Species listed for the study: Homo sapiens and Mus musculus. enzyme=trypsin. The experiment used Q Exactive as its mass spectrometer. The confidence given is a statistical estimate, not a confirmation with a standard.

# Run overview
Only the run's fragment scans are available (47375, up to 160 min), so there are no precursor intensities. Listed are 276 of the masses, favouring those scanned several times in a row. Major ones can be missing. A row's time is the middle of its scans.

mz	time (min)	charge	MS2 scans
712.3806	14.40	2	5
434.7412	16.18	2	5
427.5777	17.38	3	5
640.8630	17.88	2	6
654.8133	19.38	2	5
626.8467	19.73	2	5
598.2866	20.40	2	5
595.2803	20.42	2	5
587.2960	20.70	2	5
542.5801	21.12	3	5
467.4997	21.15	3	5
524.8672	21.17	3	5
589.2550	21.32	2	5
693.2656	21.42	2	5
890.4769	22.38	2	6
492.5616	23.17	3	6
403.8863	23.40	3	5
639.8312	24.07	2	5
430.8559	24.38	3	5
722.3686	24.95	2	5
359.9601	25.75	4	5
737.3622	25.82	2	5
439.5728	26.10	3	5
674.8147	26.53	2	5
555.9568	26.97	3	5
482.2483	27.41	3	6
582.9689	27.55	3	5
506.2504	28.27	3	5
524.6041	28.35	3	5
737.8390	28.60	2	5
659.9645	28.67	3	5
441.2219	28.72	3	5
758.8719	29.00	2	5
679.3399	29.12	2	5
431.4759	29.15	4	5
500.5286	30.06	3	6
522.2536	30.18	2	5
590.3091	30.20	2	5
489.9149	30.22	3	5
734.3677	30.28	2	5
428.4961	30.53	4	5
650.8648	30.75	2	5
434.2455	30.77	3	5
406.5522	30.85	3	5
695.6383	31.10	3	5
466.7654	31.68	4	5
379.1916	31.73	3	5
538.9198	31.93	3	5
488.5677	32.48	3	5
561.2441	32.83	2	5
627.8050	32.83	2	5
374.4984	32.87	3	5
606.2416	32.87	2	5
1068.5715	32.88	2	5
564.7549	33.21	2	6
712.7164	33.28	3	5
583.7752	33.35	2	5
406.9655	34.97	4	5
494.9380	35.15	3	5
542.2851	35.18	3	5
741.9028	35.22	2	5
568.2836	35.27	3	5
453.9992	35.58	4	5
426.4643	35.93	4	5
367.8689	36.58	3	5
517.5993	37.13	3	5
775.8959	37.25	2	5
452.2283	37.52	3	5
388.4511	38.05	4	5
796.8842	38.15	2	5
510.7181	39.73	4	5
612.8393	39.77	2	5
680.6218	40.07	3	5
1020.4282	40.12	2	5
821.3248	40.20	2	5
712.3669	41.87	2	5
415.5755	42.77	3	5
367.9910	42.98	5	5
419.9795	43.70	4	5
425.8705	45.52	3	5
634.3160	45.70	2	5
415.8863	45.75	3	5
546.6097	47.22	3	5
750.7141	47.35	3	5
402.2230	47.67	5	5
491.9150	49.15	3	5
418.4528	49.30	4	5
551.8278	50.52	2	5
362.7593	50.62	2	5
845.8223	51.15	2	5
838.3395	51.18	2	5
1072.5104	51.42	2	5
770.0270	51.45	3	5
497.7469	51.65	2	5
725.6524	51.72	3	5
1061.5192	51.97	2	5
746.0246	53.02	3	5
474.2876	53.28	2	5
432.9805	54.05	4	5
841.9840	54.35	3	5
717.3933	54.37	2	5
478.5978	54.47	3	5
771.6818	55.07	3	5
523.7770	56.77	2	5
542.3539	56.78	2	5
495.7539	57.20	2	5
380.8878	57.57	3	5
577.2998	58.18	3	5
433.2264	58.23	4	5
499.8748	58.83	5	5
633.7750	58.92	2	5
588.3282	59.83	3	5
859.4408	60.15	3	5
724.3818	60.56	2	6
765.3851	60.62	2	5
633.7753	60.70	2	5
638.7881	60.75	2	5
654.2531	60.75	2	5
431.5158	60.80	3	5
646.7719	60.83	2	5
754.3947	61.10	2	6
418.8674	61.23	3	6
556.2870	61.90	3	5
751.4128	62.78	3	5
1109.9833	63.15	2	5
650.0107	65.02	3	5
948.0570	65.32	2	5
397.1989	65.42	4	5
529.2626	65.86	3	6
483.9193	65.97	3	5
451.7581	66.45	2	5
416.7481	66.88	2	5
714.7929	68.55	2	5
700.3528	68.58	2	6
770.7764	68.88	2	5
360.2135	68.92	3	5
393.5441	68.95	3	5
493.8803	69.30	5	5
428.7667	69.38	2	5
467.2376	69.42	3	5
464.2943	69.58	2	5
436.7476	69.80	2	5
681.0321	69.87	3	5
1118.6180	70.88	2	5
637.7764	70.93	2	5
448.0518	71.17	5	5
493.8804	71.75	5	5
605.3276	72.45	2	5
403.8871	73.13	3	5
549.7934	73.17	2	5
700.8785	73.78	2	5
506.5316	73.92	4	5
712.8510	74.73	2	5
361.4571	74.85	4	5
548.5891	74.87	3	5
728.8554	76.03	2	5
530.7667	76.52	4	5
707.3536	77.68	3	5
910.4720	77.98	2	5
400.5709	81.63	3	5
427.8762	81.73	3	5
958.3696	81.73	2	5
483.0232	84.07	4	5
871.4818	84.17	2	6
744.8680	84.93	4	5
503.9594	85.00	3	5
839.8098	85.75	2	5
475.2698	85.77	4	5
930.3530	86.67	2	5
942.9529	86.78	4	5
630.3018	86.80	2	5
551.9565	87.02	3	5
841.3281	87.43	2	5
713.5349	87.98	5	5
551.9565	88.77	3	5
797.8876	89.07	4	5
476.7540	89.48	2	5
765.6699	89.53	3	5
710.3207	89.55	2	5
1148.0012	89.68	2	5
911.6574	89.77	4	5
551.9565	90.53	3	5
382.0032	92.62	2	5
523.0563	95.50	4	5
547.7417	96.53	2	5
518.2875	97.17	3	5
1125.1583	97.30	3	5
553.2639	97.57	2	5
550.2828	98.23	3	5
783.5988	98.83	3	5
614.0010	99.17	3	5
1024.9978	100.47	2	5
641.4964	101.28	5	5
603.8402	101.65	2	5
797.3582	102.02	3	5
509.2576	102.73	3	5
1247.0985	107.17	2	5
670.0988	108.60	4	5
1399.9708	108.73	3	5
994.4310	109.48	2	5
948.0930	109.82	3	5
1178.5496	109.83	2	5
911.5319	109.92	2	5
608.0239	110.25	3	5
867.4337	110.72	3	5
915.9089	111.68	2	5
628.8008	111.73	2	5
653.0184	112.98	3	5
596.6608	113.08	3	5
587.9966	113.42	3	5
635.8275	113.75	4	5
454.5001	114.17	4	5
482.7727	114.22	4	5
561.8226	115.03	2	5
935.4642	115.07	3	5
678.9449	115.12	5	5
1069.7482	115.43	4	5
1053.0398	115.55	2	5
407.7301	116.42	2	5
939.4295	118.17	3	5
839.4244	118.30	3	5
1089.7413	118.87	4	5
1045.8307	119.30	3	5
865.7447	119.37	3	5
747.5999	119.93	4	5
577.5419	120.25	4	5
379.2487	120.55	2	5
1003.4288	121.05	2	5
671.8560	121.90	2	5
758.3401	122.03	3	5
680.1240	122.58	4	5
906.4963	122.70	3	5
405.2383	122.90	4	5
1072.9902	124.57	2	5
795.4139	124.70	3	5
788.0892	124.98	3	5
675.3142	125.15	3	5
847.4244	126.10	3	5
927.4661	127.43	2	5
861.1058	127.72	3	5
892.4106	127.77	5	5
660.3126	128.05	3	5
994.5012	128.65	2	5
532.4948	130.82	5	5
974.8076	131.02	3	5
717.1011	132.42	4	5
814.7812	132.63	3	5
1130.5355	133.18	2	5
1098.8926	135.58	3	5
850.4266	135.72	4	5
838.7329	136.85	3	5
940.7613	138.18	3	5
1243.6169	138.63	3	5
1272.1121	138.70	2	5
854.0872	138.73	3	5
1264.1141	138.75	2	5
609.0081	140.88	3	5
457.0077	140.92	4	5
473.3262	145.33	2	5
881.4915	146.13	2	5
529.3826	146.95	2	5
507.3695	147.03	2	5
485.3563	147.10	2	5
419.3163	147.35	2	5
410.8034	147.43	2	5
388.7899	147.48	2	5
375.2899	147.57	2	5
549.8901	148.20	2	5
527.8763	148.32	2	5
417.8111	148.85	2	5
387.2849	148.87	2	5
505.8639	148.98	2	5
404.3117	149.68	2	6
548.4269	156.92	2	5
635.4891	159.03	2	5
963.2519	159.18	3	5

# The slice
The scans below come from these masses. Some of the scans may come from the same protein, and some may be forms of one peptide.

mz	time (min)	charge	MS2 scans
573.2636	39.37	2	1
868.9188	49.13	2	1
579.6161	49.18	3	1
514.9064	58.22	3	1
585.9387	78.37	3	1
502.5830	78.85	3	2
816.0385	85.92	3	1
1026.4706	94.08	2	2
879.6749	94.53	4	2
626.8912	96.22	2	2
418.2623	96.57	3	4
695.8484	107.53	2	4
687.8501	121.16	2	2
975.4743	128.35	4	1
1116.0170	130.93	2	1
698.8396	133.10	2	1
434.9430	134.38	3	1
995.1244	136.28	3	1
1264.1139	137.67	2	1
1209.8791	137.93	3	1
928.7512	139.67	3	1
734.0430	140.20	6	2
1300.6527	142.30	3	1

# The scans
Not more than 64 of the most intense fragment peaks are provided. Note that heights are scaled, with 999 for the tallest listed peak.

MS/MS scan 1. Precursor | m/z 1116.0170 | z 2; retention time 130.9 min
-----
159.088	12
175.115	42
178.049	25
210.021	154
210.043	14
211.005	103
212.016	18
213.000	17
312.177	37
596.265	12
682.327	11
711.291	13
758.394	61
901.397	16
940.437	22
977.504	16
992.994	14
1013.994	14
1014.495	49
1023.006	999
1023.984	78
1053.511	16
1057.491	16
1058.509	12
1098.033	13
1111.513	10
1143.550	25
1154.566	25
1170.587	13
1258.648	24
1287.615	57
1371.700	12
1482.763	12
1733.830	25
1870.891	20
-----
Sequence: DC[+57.0215]M[+15.9949]EHAVLPVDGATLAEVMR via the M+1 peak (50%); alternatively DC[+57.0215]MEH[+15.9949]AVLPVDGATLAEVMR via the M+1 peak (5%)
Localization is not certain.
Labelled peaks (first sequence): 1258.648 (y12)

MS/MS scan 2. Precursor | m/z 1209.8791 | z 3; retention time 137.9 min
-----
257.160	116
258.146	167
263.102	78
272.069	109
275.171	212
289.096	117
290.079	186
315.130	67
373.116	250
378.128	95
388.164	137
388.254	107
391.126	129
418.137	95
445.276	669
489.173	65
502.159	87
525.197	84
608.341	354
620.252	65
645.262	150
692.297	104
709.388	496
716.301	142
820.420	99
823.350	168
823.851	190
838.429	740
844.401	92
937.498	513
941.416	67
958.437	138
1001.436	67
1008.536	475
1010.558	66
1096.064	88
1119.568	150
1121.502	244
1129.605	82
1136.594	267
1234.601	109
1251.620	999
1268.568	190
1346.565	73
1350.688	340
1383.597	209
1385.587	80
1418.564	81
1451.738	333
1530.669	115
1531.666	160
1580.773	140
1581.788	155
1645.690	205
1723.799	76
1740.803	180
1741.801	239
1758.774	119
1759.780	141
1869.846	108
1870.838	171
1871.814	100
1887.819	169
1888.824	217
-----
Sequence: NIC[+57.0215]QEAKNYFDFDLEC[+57.0215]ETVDQAVETYGLQK (99%)
Labelled peaks: 257.160 (y2-H2O), 258.146 (y2-NH3), 263.102 (FD internal), 272.069 (EC[+57.0215]-H2O internal), 275.171 (y2), 289.096 (C[+57.0215]Q internal), 290.079 (EC[+57.0215] internal), 315.130 (DQA internal), 373.116 (C[+57.0215]ET-H2O internal), 378.128 (DFD internal), 388.164 (b3), 388.254 (y3), 391.126 (C[+57.0215]ET internal), 418.137 (C[+57.0215]QE internal), 445.276 (y4), 489.173 (C[+57.0215]QEA internal), 525.197 (FDFD internal), 608.341 (y5), 645.262 (b5), 692.297 (b11++), 709.388 (y6), 716.301 (b6), 820.420 (y7-H2O), 823.350 (b13++), 823.851 (b13++ 13C), 838.429 (y7), 844.401 (b7), 937.498 (y8), 941.416 (b8-NH3), 958.437 (b8), 1008.536 (y9), 1119.568 (y10-NH3), 1121.502 (b9), 1136.594 (y10), 1234.601 (y11-NH3), 1251.620 (y11), 1268.568 (b10), 1350.688 (y12), 1383.597 (b11), 1451.738 (y13), 1530.669 (b12), 1531.666 (b12 13C), 1580.773 (y14), 1581.788 (y14 13C), 1645.690 (b13), 1740.803 (y15), 1741.801 (y15 13C), 1758.774 (b14), 1759.780 (b14 13C), 1869.846 (y16), 1870.838 (y16 13C), 1887.819 (b15), 1888.824 (b15 13C)

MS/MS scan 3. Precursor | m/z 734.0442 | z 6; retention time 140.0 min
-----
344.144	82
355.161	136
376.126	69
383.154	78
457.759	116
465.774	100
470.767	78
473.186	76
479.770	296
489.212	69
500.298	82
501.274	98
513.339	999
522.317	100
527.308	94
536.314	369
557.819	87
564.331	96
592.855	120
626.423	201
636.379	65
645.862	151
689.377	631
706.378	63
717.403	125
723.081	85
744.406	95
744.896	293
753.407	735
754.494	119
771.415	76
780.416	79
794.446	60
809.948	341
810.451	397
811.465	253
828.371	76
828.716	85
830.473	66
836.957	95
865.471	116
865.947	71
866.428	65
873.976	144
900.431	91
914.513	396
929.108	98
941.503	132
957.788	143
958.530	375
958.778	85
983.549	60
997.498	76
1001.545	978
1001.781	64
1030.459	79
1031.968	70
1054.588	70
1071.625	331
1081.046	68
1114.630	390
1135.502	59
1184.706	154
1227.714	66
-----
Sequence: QLLKDAAAFLLSC[+57.0215]QIPGLVKDC[+57.0215]M[+15.9949]EHAVLPVDGATLAEVMR via the M+3 peak (20%); alternatively QLLKDAAAFLLSC[+57.0215]QIP[+15.9949]GLVKDC[+57.0215]MEHAVLPVDGATLAEVMR via the M+3 peak (15%); alternatively QLLKDAAAFLLSC[+57.0215]QIPGLVKDC[+57.0215]MEHAVLPVDGATLAEVM[+15.9949]R via the M+3 peak (15%)
Localization is not certain.
Labelled peaks (first sequence): 376.126 (SC[+57.0215]Q internal), 470.767 (b9-H2O++), 479.770 (b9++), 489.212 (LSC[+57.0215]Q internal), 527.308 (b10-H2O++), 536.314 (b10++), 592.855 (b11++), 636.379 (b12++), 723.081 (b20+++), 771.415 (y15++), 780.416 (b14++), 794.446 (b8-NH3), 811.465 (b8), 836.957 (b15++), 941.503 (b9-NH3), 958.530 (b9), 1054.588 (b10-NH3), 1071.625 (b10), 1184.706 (b11)

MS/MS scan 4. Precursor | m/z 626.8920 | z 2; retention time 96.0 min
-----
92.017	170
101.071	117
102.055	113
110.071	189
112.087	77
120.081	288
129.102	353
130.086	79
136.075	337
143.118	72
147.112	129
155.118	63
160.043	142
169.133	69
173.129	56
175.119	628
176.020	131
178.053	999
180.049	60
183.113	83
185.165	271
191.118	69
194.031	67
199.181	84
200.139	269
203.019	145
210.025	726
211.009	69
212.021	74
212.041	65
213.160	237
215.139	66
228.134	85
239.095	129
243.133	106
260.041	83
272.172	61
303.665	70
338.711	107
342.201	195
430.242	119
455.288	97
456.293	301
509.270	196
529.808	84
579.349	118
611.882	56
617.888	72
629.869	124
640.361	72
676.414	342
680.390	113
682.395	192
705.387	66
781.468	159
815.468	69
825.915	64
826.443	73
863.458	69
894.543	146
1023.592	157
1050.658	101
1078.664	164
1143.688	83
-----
Sequence: VLELVLRSPAR (99%)
Labelled peaks: 102.055 (imm. E), 112.087 (imm. R-NH3), 175.119 (y1), 185.165 (a2), 213.160 (b2), 342.201 (b3), 430.242 (y4), 455.288 (b4), 456.293 (y8++), 617.888 (precursor-H2O++), 682.395 (y6-NH3), 781.468 (y7-NH3), 894.543 (y8-NH3), 1023.592 (y9-NH3), 1078.664 (b10)

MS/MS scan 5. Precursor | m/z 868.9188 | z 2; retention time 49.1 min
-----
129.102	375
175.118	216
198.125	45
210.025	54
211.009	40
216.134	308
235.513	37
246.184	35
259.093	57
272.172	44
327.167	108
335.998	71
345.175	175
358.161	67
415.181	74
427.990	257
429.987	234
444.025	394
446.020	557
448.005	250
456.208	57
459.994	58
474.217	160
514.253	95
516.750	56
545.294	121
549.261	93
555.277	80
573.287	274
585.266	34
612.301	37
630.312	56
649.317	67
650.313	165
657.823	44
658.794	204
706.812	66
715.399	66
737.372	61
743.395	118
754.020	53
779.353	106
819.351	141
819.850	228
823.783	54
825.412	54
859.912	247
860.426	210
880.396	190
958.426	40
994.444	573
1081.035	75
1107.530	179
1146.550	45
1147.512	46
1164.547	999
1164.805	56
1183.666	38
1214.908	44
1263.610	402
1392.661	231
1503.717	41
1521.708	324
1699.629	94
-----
Sequence: SKEEVGINTETSSAER (99%)
Labelled peaks: 175.118 (y1), 198.125 (b2-H2O), 216.134 (b2), 259.093 (EE internal), 327.167 (b3-H2O), 345.175 (b3), 358.161 (EEV internal), 415.181 (EEVG internal), 456.208 (b4-H2O), 474.217 (b4), 545.294 (a5), 549.261 (y5), 555.277 (b5-H2O), 573.287 (b5), 612.301 (b6-H2O), 630.312 (b6), 650.313 (y6), 715.399 (a7), 743.395 (b7), 779.353 (y7), 825.412 (y15++), 859.912 (precursor-H2O++), 880.396 (y8), 994.444 (y9), 1107.530 (y10), 1146.550 (y11-H2O), 1147.512 (y11-NH3), 1164.547 (y11), 1263.610 (y12), 1392.661 (y13), 1503.717 (y14-H2O), 1521.708 (y14)

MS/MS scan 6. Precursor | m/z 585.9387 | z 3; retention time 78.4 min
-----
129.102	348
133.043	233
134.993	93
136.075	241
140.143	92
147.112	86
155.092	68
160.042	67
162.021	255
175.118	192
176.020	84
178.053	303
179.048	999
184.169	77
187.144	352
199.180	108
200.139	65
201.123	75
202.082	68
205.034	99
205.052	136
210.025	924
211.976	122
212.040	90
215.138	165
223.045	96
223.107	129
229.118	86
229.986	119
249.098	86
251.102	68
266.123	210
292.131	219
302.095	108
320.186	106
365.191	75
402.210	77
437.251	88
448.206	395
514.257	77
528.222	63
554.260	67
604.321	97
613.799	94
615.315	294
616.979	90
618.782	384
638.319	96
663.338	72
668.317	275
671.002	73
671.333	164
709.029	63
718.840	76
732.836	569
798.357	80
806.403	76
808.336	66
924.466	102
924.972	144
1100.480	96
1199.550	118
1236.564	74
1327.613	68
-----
Sequence: HQVLNDRDEEVELC[+57.0215] (99%)
Labelled peaks: 133.043 (imm. C(cam)), 179.048 (y1), 249.098 (b2-NH3), 266.123 (b2), 292.131 (y2), 365.191 (b3), 554.260 (b9++), 618.782 (b10++), 668.317 (b11++), 732.836 (b12++), 1236.564 (b10)

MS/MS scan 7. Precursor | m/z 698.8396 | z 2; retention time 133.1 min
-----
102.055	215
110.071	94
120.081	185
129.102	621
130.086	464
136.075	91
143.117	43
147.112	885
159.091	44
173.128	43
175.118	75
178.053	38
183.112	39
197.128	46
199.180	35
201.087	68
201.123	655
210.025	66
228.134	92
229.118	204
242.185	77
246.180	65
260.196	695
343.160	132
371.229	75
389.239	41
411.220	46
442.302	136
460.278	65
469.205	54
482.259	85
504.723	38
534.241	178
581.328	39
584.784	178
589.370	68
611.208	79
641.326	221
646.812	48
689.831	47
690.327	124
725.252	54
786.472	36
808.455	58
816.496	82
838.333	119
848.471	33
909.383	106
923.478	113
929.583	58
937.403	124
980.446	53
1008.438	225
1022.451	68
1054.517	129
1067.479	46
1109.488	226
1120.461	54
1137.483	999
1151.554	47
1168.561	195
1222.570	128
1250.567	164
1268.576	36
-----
Sequence: VEMNENVLGELK plus a sodium ion in place of a proton (+21.982 Da), site not determined (55%); alternatively VENMENVLGELK plus a sodium ion in place of a proton (+21.982 Da), site not determined (35%)
The order of two neighbouring residues is in doubt.
Labelled peaks (first sequence): 102.055 (imm. E), 129.102 (y1-H2O), 130.086 (y1-NH3), 147.112 (y1), 201.123 (a2), 229.118 (b2), 242.185 (y2-H2O), 260.196 (y2), 371.229 (y3-H2O), 389.239 (y3), 584.784 (y10++), 689.831 (precursor-H2O++), 690.327 (precursor-NH3++), 838.333 (b7), 923.478 (y8), 980.446 (a9), 1008.438 (b9), 1109.488 (a10), 1120.461 (b10-NH3), 1137.483 (b10), 1168.561 (y10), 1222.570 (a11), 1250.567 (b11)

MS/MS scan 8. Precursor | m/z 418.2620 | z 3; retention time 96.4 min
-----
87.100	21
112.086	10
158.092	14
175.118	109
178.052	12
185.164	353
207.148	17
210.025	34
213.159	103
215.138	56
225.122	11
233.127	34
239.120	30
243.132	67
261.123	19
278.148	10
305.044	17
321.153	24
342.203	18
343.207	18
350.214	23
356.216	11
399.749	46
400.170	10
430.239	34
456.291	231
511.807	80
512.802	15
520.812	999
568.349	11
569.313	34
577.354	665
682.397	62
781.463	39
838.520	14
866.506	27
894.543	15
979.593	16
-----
Same neutral mass as scan 4, in a different charge state and at about the same time. The peaks in common include scan 4's b2, b3, y1, y4 and y8++.
Sequence: VLELVLRSPAR (99%)
Labelled peaks: 112.086 (imm. R-NH3), 158.092 (y1-NH3), 175.118 (y1), 185.164 (a2), 213.159 (b2), 215.138 (LE-CO internal), 225.122 (LE-H2O internal), 243.132 (LE internal), 342.203 (b3), 343.207 (y3), 350.214 (y6++), 356.216 (LEL internal), 399.749 (y7++), 430.239 (y4), 456.291 (y8++), 511.807 (y9-H2O++), 520.812 (y9++), 568.349 (y10-H2O++), 569.313 (y5-NH3), 577.354 (y10++), 682.397 (y6-NH3), 781.463 (y7-NH3), 894.543 (y8-NH3)

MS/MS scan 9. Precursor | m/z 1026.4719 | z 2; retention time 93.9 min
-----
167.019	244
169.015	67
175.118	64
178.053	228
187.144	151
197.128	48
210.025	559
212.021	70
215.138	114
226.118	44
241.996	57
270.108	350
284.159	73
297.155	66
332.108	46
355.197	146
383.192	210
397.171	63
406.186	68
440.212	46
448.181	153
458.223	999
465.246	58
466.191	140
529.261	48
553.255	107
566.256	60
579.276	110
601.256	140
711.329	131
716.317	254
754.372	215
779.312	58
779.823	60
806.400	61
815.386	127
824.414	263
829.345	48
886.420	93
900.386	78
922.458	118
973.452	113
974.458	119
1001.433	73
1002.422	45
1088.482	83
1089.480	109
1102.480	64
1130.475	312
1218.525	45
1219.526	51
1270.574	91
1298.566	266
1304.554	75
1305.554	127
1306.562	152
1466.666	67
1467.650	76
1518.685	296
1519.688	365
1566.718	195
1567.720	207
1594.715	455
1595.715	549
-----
Sequence: DRAEEPMATEPAPAGAPGDLG (90%)
Labelled peaks: 226.118 (PAG internal), 270.108 (PGD internal), 297.155 (APAG internal), 383.192 (PGDL internal), 440.212 (y5-H2O), 458.223 (y5), 465.246 (PAPAGA internal), 529.261 (y6), 601.256 (b5), 754.372 (y9), 829.345 (b7), 900.386 (b8), 922.458 (y11), 1001.433 (b9), 1102.480 (a10), 1130.475 (b10), 1270.574 (a12), 1298.566 (b12), 1466.666 (b14), 1566.718 (a16), 1567.720 (a16 13C), 1594.715 (b16), 1595.715 (b16 13C)

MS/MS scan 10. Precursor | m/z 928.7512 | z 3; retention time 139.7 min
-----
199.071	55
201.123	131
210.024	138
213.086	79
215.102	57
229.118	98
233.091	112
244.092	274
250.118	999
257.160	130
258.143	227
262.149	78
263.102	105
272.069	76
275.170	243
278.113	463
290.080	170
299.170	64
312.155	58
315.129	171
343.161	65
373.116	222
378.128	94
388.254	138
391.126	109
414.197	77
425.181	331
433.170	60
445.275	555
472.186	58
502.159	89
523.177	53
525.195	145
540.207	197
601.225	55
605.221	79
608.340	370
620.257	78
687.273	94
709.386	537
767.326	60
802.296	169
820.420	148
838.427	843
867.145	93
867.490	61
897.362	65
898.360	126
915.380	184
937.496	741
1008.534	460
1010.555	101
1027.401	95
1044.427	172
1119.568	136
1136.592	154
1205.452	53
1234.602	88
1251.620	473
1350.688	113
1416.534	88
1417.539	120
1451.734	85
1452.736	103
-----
Relative to scan 2, this peptide measures about 843.38 Da lighter. Shared peaks include scan 2's y6, y7, y8, y9, y10, y11, y12 and y13. Moved by the same mass: scan 2's b9 to 278.113 (b2 here), b10 to 425.181 (b3 here), b11 to 540.207 (b4 here), b12 to 687.273 (b5 here), b13 to 802.296 (b6 here).
Sequence: NYFDFDLEC[+57.0215]ETVDQAVETYGLQK (99%)
Labelled peaks: 201.123 (TV internal), 215.102 (VD internal), 229.118 (DL internal), 244.092 (DQ internal), 250.118 (a2), 257.160 (y2-H2O), 258.143 (y2-NH3), 263.102 (FD internal), 272.069 (EC[+57.0215]-H2O internal), 275.170 (y2), 278.113 (b2), 290.080 (EC[+57.0215] internal), 299.170 (QAV internal), 315.129 (DQA internal), 343.161 (VDQ internal), 373.116 (C[+57.0215]ET-H2O internal), 378.128 (DFD internal), 388.254 (y3), 391.126 (C[+57.0215]ET internal), 414.197 (VDQA internal), 425.181 (b3), 445.275 (y4), 523.177 (b4-NH3), 525.195 (FDFD internal), 540.207 (b4), 608.340 (y5), 687.273 (b5), 709.386 (y6), 802.296 (b6), 820.420 (y7-H2O), 838.427 (y7), 898.360 (b7-NH3), 915.380 (b7), 937.496 (y8), 1008.534 (y9), 1027.401 (b8-NH3), 1044.427 (b8), 1119.568 (y10-NH3), 1136.592 (y10), 1234.602 (y11-NH3), 1251.620 (y11), 1350.688 (y12), 1416.534 (b11-H2O), 1417.539 (b11-H2O 13C), 1451.734 (y13), 1452.736 (y13 13C)

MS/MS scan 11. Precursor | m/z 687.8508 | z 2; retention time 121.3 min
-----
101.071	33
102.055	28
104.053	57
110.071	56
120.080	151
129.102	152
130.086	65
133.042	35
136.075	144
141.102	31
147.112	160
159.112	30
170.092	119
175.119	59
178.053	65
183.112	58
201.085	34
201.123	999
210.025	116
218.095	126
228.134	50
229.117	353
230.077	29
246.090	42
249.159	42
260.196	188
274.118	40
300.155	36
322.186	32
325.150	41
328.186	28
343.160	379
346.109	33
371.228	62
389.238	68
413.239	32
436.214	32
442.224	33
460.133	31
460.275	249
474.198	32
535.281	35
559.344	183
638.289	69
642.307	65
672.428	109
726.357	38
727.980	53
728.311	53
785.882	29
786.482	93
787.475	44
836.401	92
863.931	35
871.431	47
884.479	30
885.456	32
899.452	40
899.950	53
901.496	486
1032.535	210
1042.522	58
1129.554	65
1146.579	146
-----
Sequence: VENMENVLGELK (70%)
Labelled peaks: 102.055 (imm. E), 104.053 (imm. M), 129.102 (y1-H2O), 130.086 (y1-NH3), 147.112 (y1), 201.123 (a2), 218.095 (NM-CO internal), 229.117 (b2), 246.090 (NM internal), 260.196 (y2), 300.155 (LGE internal), 325.150 (b3-H2O), 343.160 (b3), 371.228 (y3-H2O), 389.238 (y3), 413.239 (LGEL internal), 474.198 (b4), 559.344 (y5), 901.496 (y8), 1032.535 (y9), 1129.554 (y10-NH3), 1146.579 (y10)

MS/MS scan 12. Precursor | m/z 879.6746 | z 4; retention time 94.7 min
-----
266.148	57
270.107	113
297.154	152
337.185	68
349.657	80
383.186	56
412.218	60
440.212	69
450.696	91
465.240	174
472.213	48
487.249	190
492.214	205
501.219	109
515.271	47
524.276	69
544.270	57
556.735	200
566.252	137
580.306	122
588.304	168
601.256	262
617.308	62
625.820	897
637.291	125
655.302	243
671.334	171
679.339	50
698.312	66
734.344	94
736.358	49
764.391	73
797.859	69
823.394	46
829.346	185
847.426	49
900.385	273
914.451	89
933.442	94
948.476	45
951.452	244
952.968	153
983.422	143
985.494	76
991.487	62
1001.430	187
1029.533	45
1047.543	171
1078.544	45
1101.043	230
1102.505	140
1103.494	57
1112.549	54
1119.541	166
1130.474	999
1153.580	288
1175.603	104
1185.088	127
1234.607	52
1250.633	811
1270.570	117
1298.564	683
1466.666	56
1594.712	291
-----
Sequence: DRAEEPMATEPAPAGAP[+15.9949]GDLGSQPPAAKDPSPSVQG via the M+1 peak (90%)
Labelled peaks: 266.148 (PAP internal), 297.154 (APAG internal), 337.185 (PAPA internal), 349.657 (b6++), 412.218 (AKDP internal), 450.696 (b8++), 472.213 (b4), 487.249 (y5), 492.214 (b9-H2O++), 501.219 (b9++), 556.735 (b10-H2O++), 580.306 (PPAAKD internal), 601.256 (b5), 617.308 (y13-NH3++), 625.820 (y13++), 671.334 (y7), 698.312 (b6), 797.859 (b16++), 829.346 (b7), 900.385 (b8), 914.451 (y9), 983.422 (b9-H2O), 985.494 (y10), 1001.430 (b9), 1130.474 (b10), 1153.580 (y12), 1250.633 (y13), 1270.570 (a12), 1298.564 (b12), 1466.666 (b14), 1594.712 (b16)

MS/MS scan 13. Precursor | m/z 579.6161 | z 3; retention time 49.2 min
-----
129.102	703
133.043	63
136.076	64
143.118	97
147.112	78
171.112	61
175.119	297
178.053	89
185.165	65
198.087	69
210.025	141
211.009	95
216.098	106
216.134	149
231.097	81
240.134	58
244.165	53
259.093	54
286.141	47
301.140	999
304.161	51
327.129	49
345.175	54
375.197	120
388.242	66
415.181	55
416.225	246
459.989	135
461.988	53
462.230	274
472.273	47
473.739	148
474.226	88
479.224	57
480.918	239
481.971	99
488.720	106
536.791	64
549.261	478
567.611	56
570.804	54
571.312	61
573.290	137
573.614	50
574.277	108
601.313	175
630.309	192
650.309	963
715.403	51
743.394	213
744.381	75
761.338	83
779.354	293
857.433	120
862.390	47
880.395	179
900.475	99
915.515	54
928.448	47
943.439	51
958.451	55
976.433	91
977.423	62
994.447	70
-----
The same neutral mass as scan 5, at another charge and at about the same time. Recurring here: scan 5's b6, b7, y1, y5, y6, y7, y8 and y9.
Sequence: SKEEVGINTETSSAER (99%)
Labelled peaks: 143.118 (GI-CO internal), 171.112 (GI internal), 175.119 (y1), 198.087 (NT-H2O internal), 216.098 (NT internal), 216.134 (b2), 231.097 (TE internal), 259.093 (EE internal), 286.141 (EVG internal), 304.161 (y2), 345.175 (b3), 375.197 (y3), 415.181 (EEVG internal), 462.230 (y4), 474.226 (b4), 488.720 (y9-H2O++), 549.261 (y5), 573.290 (b5), 573.614 (precursor-H2O+++), 630.309 (b6), 650.309 (y6), 743.394 (b7), 761.338 (y7-H2O), 779.354 (y7), 857.433 (b8), 862.390 (y8-H2O), 880.395 (y8), 976.433 (y9-H2O), 977.423 (y9-NH3), 994.447 (y9)

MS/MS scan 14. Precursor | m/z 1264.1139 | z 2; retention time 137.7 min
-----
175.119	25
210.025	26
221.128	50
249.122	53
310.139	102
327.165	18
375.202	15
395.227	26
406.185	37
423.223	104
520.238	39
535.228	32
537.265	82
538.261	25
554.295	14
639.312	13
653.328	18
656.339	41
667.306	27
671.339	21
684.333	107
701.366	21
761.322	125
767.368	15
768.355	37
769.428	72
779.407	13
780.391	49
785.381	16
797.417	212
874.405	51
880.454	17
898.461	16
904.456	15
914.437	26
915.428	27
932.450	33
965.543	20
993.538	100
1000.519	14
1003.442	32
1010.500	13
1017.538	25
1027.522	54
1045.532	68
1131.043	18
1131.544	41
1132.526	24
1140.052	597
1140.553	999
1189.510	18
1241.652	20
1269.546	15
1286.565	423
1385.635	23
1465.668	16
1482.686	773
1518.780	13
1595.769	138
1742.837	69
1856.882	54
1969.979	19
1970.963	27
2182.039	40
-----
Sequence: TFPPDLNFLPVPGEELPEEC[+57.0215]AR (99%)
Labelled peaks: 175.119 (y1), 221.128 (a2), 249.122 (b2), 310.139 (PPD internal), 375.202 (LNF internal), 406.185 (y3), 423.223 (PPDL internal), 535.228 (y4), 537.265 (PPDLN internal), 653.328 (b6-H2O), 671.339 (b6), 684.333 (PPDLNF internal), 761.322 (y6), 767.368 (b7-H2O), 768.355 (b7-NH3), 785.381 (b7), 874.405 (y7), 904.456 (a8), 914.437 (b8-H2O), 915.428 (b8-NH3), 932.450 (b8), 1003.442 (y8), 1017.538 (a9), 1027.522 (b9-H2O), 1045.532 (b9), 1131.043 (y20-H2O++), 1131.544 (y20-NH3++), 1140.052 (y20++), 1140.553 (y20++ 13C), 1189.510 (y10), 1241.652 (b11), 1269.546 (y11-NH3), 1286.565 (y11), 1385.635 (y12), 1465.668 (y13-NH3), 1482.686 (y13), 1595.769 (y14), 1742.837 (y15), 1856.882 (y16), 1969.979 (y17), 2182.039 (y19)

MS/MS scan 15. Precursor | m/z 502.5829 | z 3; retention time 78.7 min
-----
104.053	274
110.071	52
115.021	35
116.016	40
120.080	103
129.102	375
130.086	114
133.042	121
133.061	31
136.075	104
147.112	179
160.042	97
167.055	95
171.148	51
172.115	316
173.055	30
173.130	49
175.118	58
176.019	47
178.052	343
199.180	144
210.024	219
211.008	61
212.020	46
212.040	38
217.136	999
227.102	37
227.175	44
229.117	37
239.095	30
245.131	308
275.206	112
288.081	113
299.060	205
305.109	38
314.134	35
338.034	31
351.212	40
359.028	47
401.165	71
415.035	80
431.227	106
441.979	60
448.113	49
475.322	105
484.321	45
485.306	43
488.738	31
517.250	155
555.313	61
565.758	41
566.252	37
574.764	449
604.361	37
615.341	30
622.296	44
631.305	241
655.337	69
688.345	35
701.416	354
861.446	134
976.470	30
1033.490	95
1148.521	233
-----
Sequence: MLLN[+0.9840]GDC[+57.0215]PESLKK (99%)
Labelled peaks: 104.053 (imm. M), 129.102 (y1-H2O), 130.086 (y1-NH3), 133.042 (imm. C(cam)), 147.112 (y1), 173.055 (N[+0.9840]G internal), 199.180 (LL-CO internal), 217.136 (a2), 227.102 (PE internal), 227.175 (LL internal), 229.117 (LN[+0.9840] internal), 245.131 (b2), 275.206 (y2), 288.081 (N[+0.9840]GD internal), 314.134 (PES internal), 351.212 (y6++), 401.165 (LN[+0.9840]GD internal), 431.227 (y7++), 448.113 (N[+0.9840]GDC[+57.0215] internal), 475.322 (y4), 488.738 (y8++), 517.250 (y9++), 555.313 (PESLK internal), 565.758 (y10-H2O++), 566.252 (y10-NH3++), 574.764 (y10++), 604.361 (y5), 622.296 (y11-H2O++), 631.305 (y11++), 701.416 (y6), 861.446 (y7), 976.470 (y8), 1033.490 (y9), 1148.521 (y10)

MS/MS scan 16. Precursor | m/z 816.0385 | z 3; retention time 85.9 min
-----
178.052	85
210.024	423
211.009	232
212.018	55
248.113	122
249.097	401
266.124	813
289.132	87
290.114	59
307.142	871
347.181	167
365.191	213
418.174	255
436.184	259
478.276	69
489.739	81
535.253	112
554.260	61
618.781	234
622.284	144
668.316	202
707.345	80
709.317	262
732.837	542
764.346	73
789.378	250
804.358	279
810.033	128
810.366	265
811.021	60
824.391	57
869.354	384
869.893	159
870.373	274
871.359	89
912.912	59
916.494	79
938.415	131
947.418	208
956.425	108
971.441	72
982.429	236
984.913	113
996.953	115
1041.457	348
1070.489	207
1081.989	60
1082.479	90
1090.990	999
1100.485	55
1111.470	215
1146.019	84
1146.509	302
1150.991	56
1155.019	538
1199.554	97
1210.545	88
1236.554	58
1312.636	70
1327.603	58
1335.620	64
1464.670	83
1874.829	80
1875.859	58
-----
Compared with scan 6, this peptide measures about 690.30 Da heavier. The peaks in common include scan 6's b2, b3, b9++, b10, b10++, b11++ and b12++. Shifted by that mass: scan 6's y1 to 869.354 (y7 here), y2 to 982.429 (y8 here).
Sequence: HQVLNDRDEEVELC[+57.0215]SSVEC[+57.0215]K (99%)
Labelled peaks: 248.113 (b2-H2O), 249.097 (b2-NH3), 266.124 (b2), 289.132 (y2-H2O), 290.114 (y2-NH3), 307.142 (y2), 347.181 (b3-H2O), 365.191 (b3), 418.174 (y3-H2O), 436.184 (y3), 478.276 (b4), 489.739 (b8++), 535.253 (y4), 554.260 (b9++), 618.781 (b10++), 622.284 (y5), 668.316 (b11++), 707.345 (b6), 709.317 (y6), 732.837 (b12++), 789.378 (b13++), 810.033 (precursor-H2O+++), 810.366 (precursor-NH3+++), 869.354 (y7), 870.373 (y14++), 912.912 (b15++), 947.418 (b16-H2O++), 956.425 (b16++), 982.429 (y8), 984.913 (y16++), 996.953 (b17-H2O++), 1041.457 (y17++), 1070.489 (b18++), 1081.989 (y18-H2O++), 1082.479 (y18-NH3++), 1090.990 (y18++), 1111.470 (y9), 1146.019 (y19-H2O++), 1146.509 (y19-NH3++), 1155.019 (y19++), 1210.545 (y10), 1236.554 (b10), 1335.620 (b11), 1464.670 (b12)

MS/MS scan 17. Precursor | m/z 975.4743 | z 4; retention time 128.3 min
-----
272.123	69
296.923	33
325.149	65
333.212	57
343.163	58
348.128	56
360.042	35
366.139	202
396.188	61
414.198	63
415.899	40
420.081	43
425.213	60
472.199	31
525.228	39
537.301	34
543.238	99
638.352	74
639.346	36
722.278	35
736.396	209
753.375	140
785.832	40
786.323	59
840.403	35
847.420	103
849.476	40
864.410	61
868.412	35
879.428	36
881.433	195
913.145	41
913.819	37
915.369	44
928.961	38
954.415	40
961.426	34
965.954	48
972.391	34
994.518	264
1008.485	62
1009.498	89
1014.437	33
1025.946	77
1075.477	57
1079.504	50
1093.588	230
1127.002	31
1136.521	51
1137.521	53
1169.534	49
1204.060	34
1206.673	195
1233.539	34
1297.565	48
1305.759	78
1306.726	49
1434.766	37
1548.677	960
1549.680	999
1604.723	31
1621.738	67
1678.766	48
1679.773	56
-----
Sequence: EAAAAEPPRENGLDEAGPGDETTGQEVIVIQDTGFSVK via the M+1 peak (90%)
Labelled peaks: 272.123 (b3), 325.149 (b4-H2O), 333.212 (y3), 343.163 (b4), 396.188 (b5-H2O), 414.198 (b5), 525.228 (b6-H2O), 537.301 (y5), 543.238 (b6), 638.352 (y6), 753.375 (y7), 864.410 (y8-NH3), 881.433 (y8), 994.518 (y9), 1093.588 (y10), 1136.521 (b11), 1137.521 (b11 13C), 1206.673 (y11), 1434.766 (y13), 1604.723 (b16-NH3), 1621.738 (b16), 1678.766 (b17), 1679.773 (b17 13C)

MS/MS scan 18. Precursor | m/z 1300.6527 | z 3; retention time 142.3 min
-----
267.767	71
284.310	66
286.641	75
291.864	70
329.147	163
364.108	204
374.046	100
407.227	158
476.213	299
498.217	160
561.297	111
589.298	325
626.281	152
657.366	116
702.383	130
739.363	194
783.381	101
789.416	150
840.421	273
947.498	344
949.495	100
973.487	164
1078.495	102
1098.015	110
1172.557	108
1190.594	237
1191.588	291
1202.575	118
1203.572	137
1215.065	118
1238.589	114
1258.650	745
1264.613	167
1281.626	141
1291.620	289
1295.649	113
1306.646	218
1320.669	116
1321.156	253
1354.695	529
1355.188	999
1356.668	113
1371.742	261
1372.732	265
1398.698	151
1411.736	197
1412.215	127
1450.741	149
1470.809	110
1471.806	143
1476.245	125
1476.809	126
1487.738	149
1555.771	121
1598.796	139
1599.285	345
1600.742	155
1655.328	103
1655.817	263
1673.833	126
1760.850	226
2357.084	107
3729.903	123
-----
Sequence: DAAAFLLSC[+57.0215]Q[+0.9840]IPGLVKDC[+57.0215]MEHAVLPVDGATLAEVMR via the M+1 peak (85%); alternatively DAAAFLLSC[+57.0215]QIPGLVKDC[+57.0215]MEHAVLPVDGATLAEVMR via the M+2 peak (5%)
The extra dalton could be deamidation or an isotope peak.
Labelled peaks (first sequence): 329.147 (b4), 476.213 (b5), 589.298 (b6), 702.383 (b7), 789.416 (b8), 947.498 (y9), 1078.495 (b10), 1191.588 (b11), 1215.065 (b22++), 1258.650 (y12), 1264.613 (b23++), 1321.156 (b24++), 1354.695 (y25++), 1355.188 (y25++ 13C), 1371.742 (y13), 1470.809 (y14), 1471.806 (y14 13C), 1555.771 (y28++), 1599.285 (y29++), 1655.817 (y30++)

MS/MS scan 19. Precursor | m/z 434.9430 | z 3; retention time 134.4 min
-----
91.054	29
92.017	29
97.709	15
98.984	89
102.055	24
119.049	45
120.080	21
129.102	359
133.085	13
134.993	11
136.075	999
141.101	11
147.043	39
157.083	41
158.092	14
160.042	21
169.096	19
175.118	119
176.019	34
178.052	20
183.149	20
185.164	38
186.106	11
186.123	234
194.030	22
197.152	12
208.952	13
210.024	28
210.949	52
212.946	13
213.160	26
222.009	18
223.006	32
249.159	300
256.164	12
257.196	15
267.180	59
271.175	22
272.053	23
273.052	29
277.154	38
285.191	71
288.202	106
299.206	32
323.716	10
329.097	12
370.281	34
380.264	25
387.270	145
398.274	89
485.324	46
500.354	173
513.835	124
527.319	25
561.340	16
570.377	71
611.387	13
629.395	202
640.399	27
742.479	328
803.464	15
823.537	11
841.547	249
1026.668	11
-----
Sequence: YLGKVLELVLR (99%)
Labelled peaks: 102.055 (imm. E), 136.075 (imm. Y), 158.092 (y1-NH3), 175.118 (y1), 185.164 (VL-CO internal), 186.123 (GK internal), 213.160 (VL internal), 249.159 (a2), 271.175 (y2-NH3), 277.154 (b2), 285.191 (GKV internal), 288.202 (y2), 299.206 (LGK internal), 387.270 (y3), 398.274 (LGKV internal), 485.324 (y8++), 500.354 (y4), 513.835 (y9++), 561.340 (b5), 570.377 (y10++), 611.387 (y5-H2O), 629.395 (y5), 742.479 (y6), 803.464 (b7), 823.537 (y7-H2O), 841.547 (y7), 1026.668 (y9)

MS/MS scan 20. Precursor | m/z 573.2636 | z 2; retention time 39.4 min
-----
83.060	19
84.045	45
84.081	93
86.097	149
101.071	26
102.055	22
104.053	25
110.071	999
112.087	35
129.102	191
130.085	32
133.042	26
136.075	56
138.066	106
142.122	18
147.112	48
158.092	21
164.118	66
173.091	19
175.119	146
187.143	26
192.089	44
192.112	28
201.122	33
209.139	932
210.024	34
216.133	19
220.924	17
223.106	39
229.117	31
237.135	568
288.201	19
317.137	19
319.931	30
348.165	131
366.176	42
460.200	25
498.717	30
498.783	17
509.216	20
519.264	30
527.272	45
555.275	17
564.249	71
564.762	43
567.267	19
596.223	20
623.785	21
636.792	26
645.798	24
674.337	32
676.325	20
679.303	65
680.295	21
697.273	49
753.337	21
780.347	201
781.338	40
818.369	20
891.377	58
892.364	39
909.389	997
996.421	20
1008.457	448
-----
Sequence: HVETC[+57.0215]AC[+57.0215]LR (99%)
Labelled peaks: 84.045 (imm. E-H2O), 86.097 (imm. L/I), 102.055 (imm. E), 110.071 (imm. H), 112.087 (imm. R-NH3), 133.042 (imm. C(cam)), 158.092 (y1-NH3), 175.119 (y1), 201.122 (VE-CO internal), 209.139 (a2), 229.117 (VE internal), 237.135 (b2), 288.201 (y2), 348.165 (b3-H2O), 366.176 (b3), 519.264 (y4), 679.303 (y5), 780.347 (y6), 891.377 (y7-H2O), 892.364 (y7-NH3), 909.389 (y7), 1008.457 (y8)

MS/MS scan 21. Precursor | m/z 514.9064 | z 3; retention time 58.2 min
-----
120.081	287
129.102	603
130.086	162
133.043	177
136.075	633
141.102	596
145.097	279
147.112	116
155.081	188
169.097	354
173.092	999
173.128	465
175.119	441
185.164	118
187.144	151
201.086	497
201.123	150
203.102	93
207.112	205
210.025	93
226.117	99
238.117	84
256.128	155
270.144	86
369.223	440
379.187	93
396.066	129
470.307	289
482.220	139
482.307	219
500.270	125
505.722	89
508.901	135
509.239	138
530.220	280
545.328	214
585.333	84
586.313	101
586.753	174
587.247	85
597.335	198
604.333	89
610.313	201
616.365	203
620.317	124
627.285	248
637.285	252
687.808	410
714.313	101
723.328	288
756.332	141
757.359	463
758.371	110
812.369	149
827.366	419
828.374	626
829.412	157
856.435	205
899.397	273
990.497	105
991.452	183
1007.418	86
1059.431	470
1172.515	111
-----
Sequence: PATTIC[+57.0215]SSDKFC[+57.0215]R (99%)
Labelled peaks: 120.081 (imm. F), 133.043 (imm. C(cam)), 141.102 (a2), 169.097 (b2), 175.119 (y1), 270.144 (b3), 482.220 (y3), 508.901 (precursor-H2O+++), 509.239 (precursor-H2O+++ 13C), 530.220 (y8++), 610.313 (y4), 637.285 (y10++), 687.808 (y11++), 723.328 (y12++), 812.369 (y6), 899.397 (y7), 1059.431 (y8), 1172.515 (y9)

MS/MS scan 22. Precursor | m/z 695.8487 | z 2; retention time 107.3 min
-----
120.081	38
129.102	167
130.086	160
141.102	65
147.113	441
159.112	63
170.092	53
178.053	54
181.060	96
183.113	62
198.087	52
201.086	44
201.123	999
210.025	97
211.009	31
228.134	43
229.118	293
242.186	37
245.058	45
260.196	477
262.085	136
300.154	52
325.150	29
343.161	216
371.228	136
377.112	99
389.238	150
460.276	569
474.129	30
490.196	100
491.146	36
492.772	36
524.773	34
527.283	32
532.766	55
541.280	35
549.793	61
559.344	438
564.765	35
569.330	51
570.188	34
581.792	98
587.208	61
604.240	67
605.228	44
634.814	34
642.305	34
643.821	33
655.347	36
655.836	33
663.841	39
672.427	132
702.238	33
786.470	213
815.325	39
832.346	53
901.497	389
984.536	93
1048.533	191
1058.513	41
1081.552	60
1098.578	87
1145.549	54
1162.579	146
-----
Sequence: VENM[+15.9949]ENVLGELK (75%)
Labelled peaks: 129.102 (y1-H2O), 130.086 (y1-NH3), 147.113 (y1), 201.123 (a2), 229.118 (b2), 242.186 (y2-H2O), 260.196 (y2), 262.085 (NM[+15.9949] internal), 300.154 (LGE internal), 325.150 (b3-H2O), 343.161 (b3), 371.228 (y3-H2O), 389.238 (y3), 490.196 (b4), 492.772 (y9-CH4SO++), 524.773 (y9++), 549.793 (y10-CH4SO++), 559.344 (y5), 581.792 (y10++), 815.325 (b7-NH3), 832.346 (b7), 901.497 (y8), 984.536 (y9-CH4SO), 1048.533 (y9), 1098.578 (y10-CH4SO), 1145.549 (y10-NH3), 1162.579 (y10)

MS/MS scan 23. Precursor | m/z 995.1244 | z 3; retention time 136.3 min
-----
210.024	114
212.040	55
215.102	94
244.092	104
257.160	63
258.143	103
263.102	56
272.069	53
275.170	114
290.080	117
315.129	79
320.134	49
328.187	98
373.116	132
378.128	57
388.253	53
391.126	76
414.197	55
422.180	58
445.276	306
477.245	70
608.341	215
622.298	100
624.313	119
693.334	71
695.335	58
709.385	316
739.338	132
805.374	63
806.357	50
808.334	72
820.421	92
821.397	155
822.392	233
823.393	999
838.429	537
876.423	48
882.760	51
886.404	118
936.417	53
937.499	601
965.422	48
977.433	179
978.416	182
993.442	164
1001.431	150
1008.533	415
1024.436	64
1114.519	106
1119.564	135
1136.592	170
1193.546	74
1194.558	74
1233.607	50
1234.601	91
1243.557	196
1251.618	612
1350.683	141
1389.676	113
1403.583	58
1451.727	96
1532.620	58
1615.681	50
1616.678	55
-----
Relative to scan 10, this peptide measures about 199.12 Da heavier. Recurring here: that scan's y6, y7, y8, y9, y10, y11, y12 and y13. Moved by the same mass: that scan's b3 to 624.313 (b5 here), b4 to 739.338 (b6 here), b5 to 886.404 (b7 here), b6 to 1001.431 (b8 here), b7 to 1114.519 (b9 here).
Sequence: AKNYFDFDLEC[+57.0215]ETVDQAVETYGLQK (99%)
Labelled peaks: 215.102 (VD internal), 244.092 (DQ internal), 257.160 (y2-H2O), 258.143 (y2-NH3), 263.102 (FD internal), 272.069 (EC[+57.0215]-H2O internal), 275.170 (y2), 290.080 (EC[+57.0215] internal), 315.129 (DQA internal), 373.116 (C[+57.0215]ET-H2O internal), 378.128 (DFD internal), 388.253 (y3), 391.126 (C[+57.0215]ET internal), 414.197 (VDQA internal), 445.276 (y4), 477.245 (b4), 608.341 (y5), 624.313 (b5), 709.385 (y6), 739.338 (b6), 808.334 (b13-H2O++), 820.421 (y7-H2O), 821.397 (y7-NH3), 838.429 (y7), 886.404 (b7), 937.499 (y8), 1001.431 (b8), 1008.533 (y9), 1114.519 (b9), 1119.564 (y10-NH3), 1136.592 (y10), 1233.607 (y11-H2O), 1234.601 (y11-NH3), 1243.557 (b10), 1251.618 (y11), 1350.683 (y12), 1403.583 (b11), 1451.727 (y13), 1532.620 (b12), 1615.681 (b13-H2O), 1616.678 (b13-H2O 13C)

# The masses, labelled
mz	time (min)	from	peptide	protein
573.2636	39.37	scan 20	HVETC[+57.0215]AC[+57.0215]LR	CLUH
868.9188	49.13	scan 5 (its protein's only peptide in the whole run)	SKEEVGINTETSSAER	WRN (rests on one peptide)
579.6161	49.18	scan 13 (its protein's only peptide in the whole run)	SKEEVGINTETSSAER	WRN (rests on one peptide)
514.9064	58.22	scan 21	PATTIC[+57.0215]SSDKFC[+57.0215]R	-
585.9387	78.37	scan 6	HQVLNDRDEEVELC[+57.0215]	CLUH
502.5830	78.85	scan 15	MLLN[+0.9840]GDC[+57.0215]PESLKK	CLUH
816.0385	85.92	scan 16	HQVLNDRDEEVELC[+57.0215]SSVEC[+57.0215]K	CLUH
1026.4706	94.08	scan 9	DRAEEPMATEPAPAGAPGDLG	CLUH
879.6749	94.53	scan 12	DRAEEPMATEPAPAGAP[+15.9949]GDLGSQPPAAKDPSPSVQG via the M+1 peak	CLUH
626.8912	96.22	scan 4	VLELVLRSPAR	CLUH
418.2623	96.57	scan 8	VLELVLRSPAR	CLUH
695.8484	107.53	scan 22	VENM[+15.9949]ENVLGELK (uncertain)	-
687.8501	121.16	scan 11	VENMENVLGELK (uncertain)	-
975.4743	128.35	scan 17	EAAAAEPPRENGLDEAGPGDETTGQEVIVIQDTGFSVK via the M+1 peak	CLUH
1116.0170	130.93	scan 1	DC[+57.0215]M[+15.9949]EHAVLPVDGATLAEVMR via the M+1 peak (uncertain)	CLUH, if the peptide is right
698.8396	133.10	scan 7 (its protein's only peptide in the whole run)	VEMNENVLGELK and a sodium ion in place of a proton (+21.982 Da), position not fixed by the fragments (uncertain)	Epg5, if the peptide is right (rests on one peptide)
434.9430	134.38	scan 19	YLGKVLELVLR	CLUH
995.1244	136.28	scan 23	AKNYFDFDLEC[+57.0215]ETVDQAVETYGLQK	CLUH
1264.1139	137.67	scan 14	TFPPDLNFLPVPGEELPEEC[+57.0215]AR	CLUH
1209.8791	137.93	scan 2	NIC[+57.0215]QEAKNYFDFDLEC[+57.0215]ETVDQAVETYGLQK	CLUH
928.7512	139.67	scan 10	NYFDFDLEC[+57.0215]ETVDQAVETYGLQK	CLUH
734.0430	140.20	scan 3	QLLKDAAAFLLSC[+57.0215]QIPGLVKDC[+57.0215]M[+15.9949]EHAVLPVDGATLAEVMR via the M+3 peak (only a guess)	CLUH, if the peptide is right
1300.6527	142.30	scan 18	DAAAFLLSC[+57.0215]Q[+0.9840]IPGLVKDC[+57.0215]MEHAVLPVDGATLAEVMR via the M+1 peak	CLUH

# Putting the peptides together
- Scans 2, 4, 6, 8, 9, 10, 12, 14, 15, 16, 17, 18, 19, 20 and 23: 14 peptides of Clustered mitochondria protein homolog (CLUH, O75153, Homo sapiens). These scans cover residues 1-51, 533-552, 569-590, 745-780, 788-802, 897-926, 1016-1024 and 1274-1309 of its 1309 residues. Scans 1 and 3 may belong here too.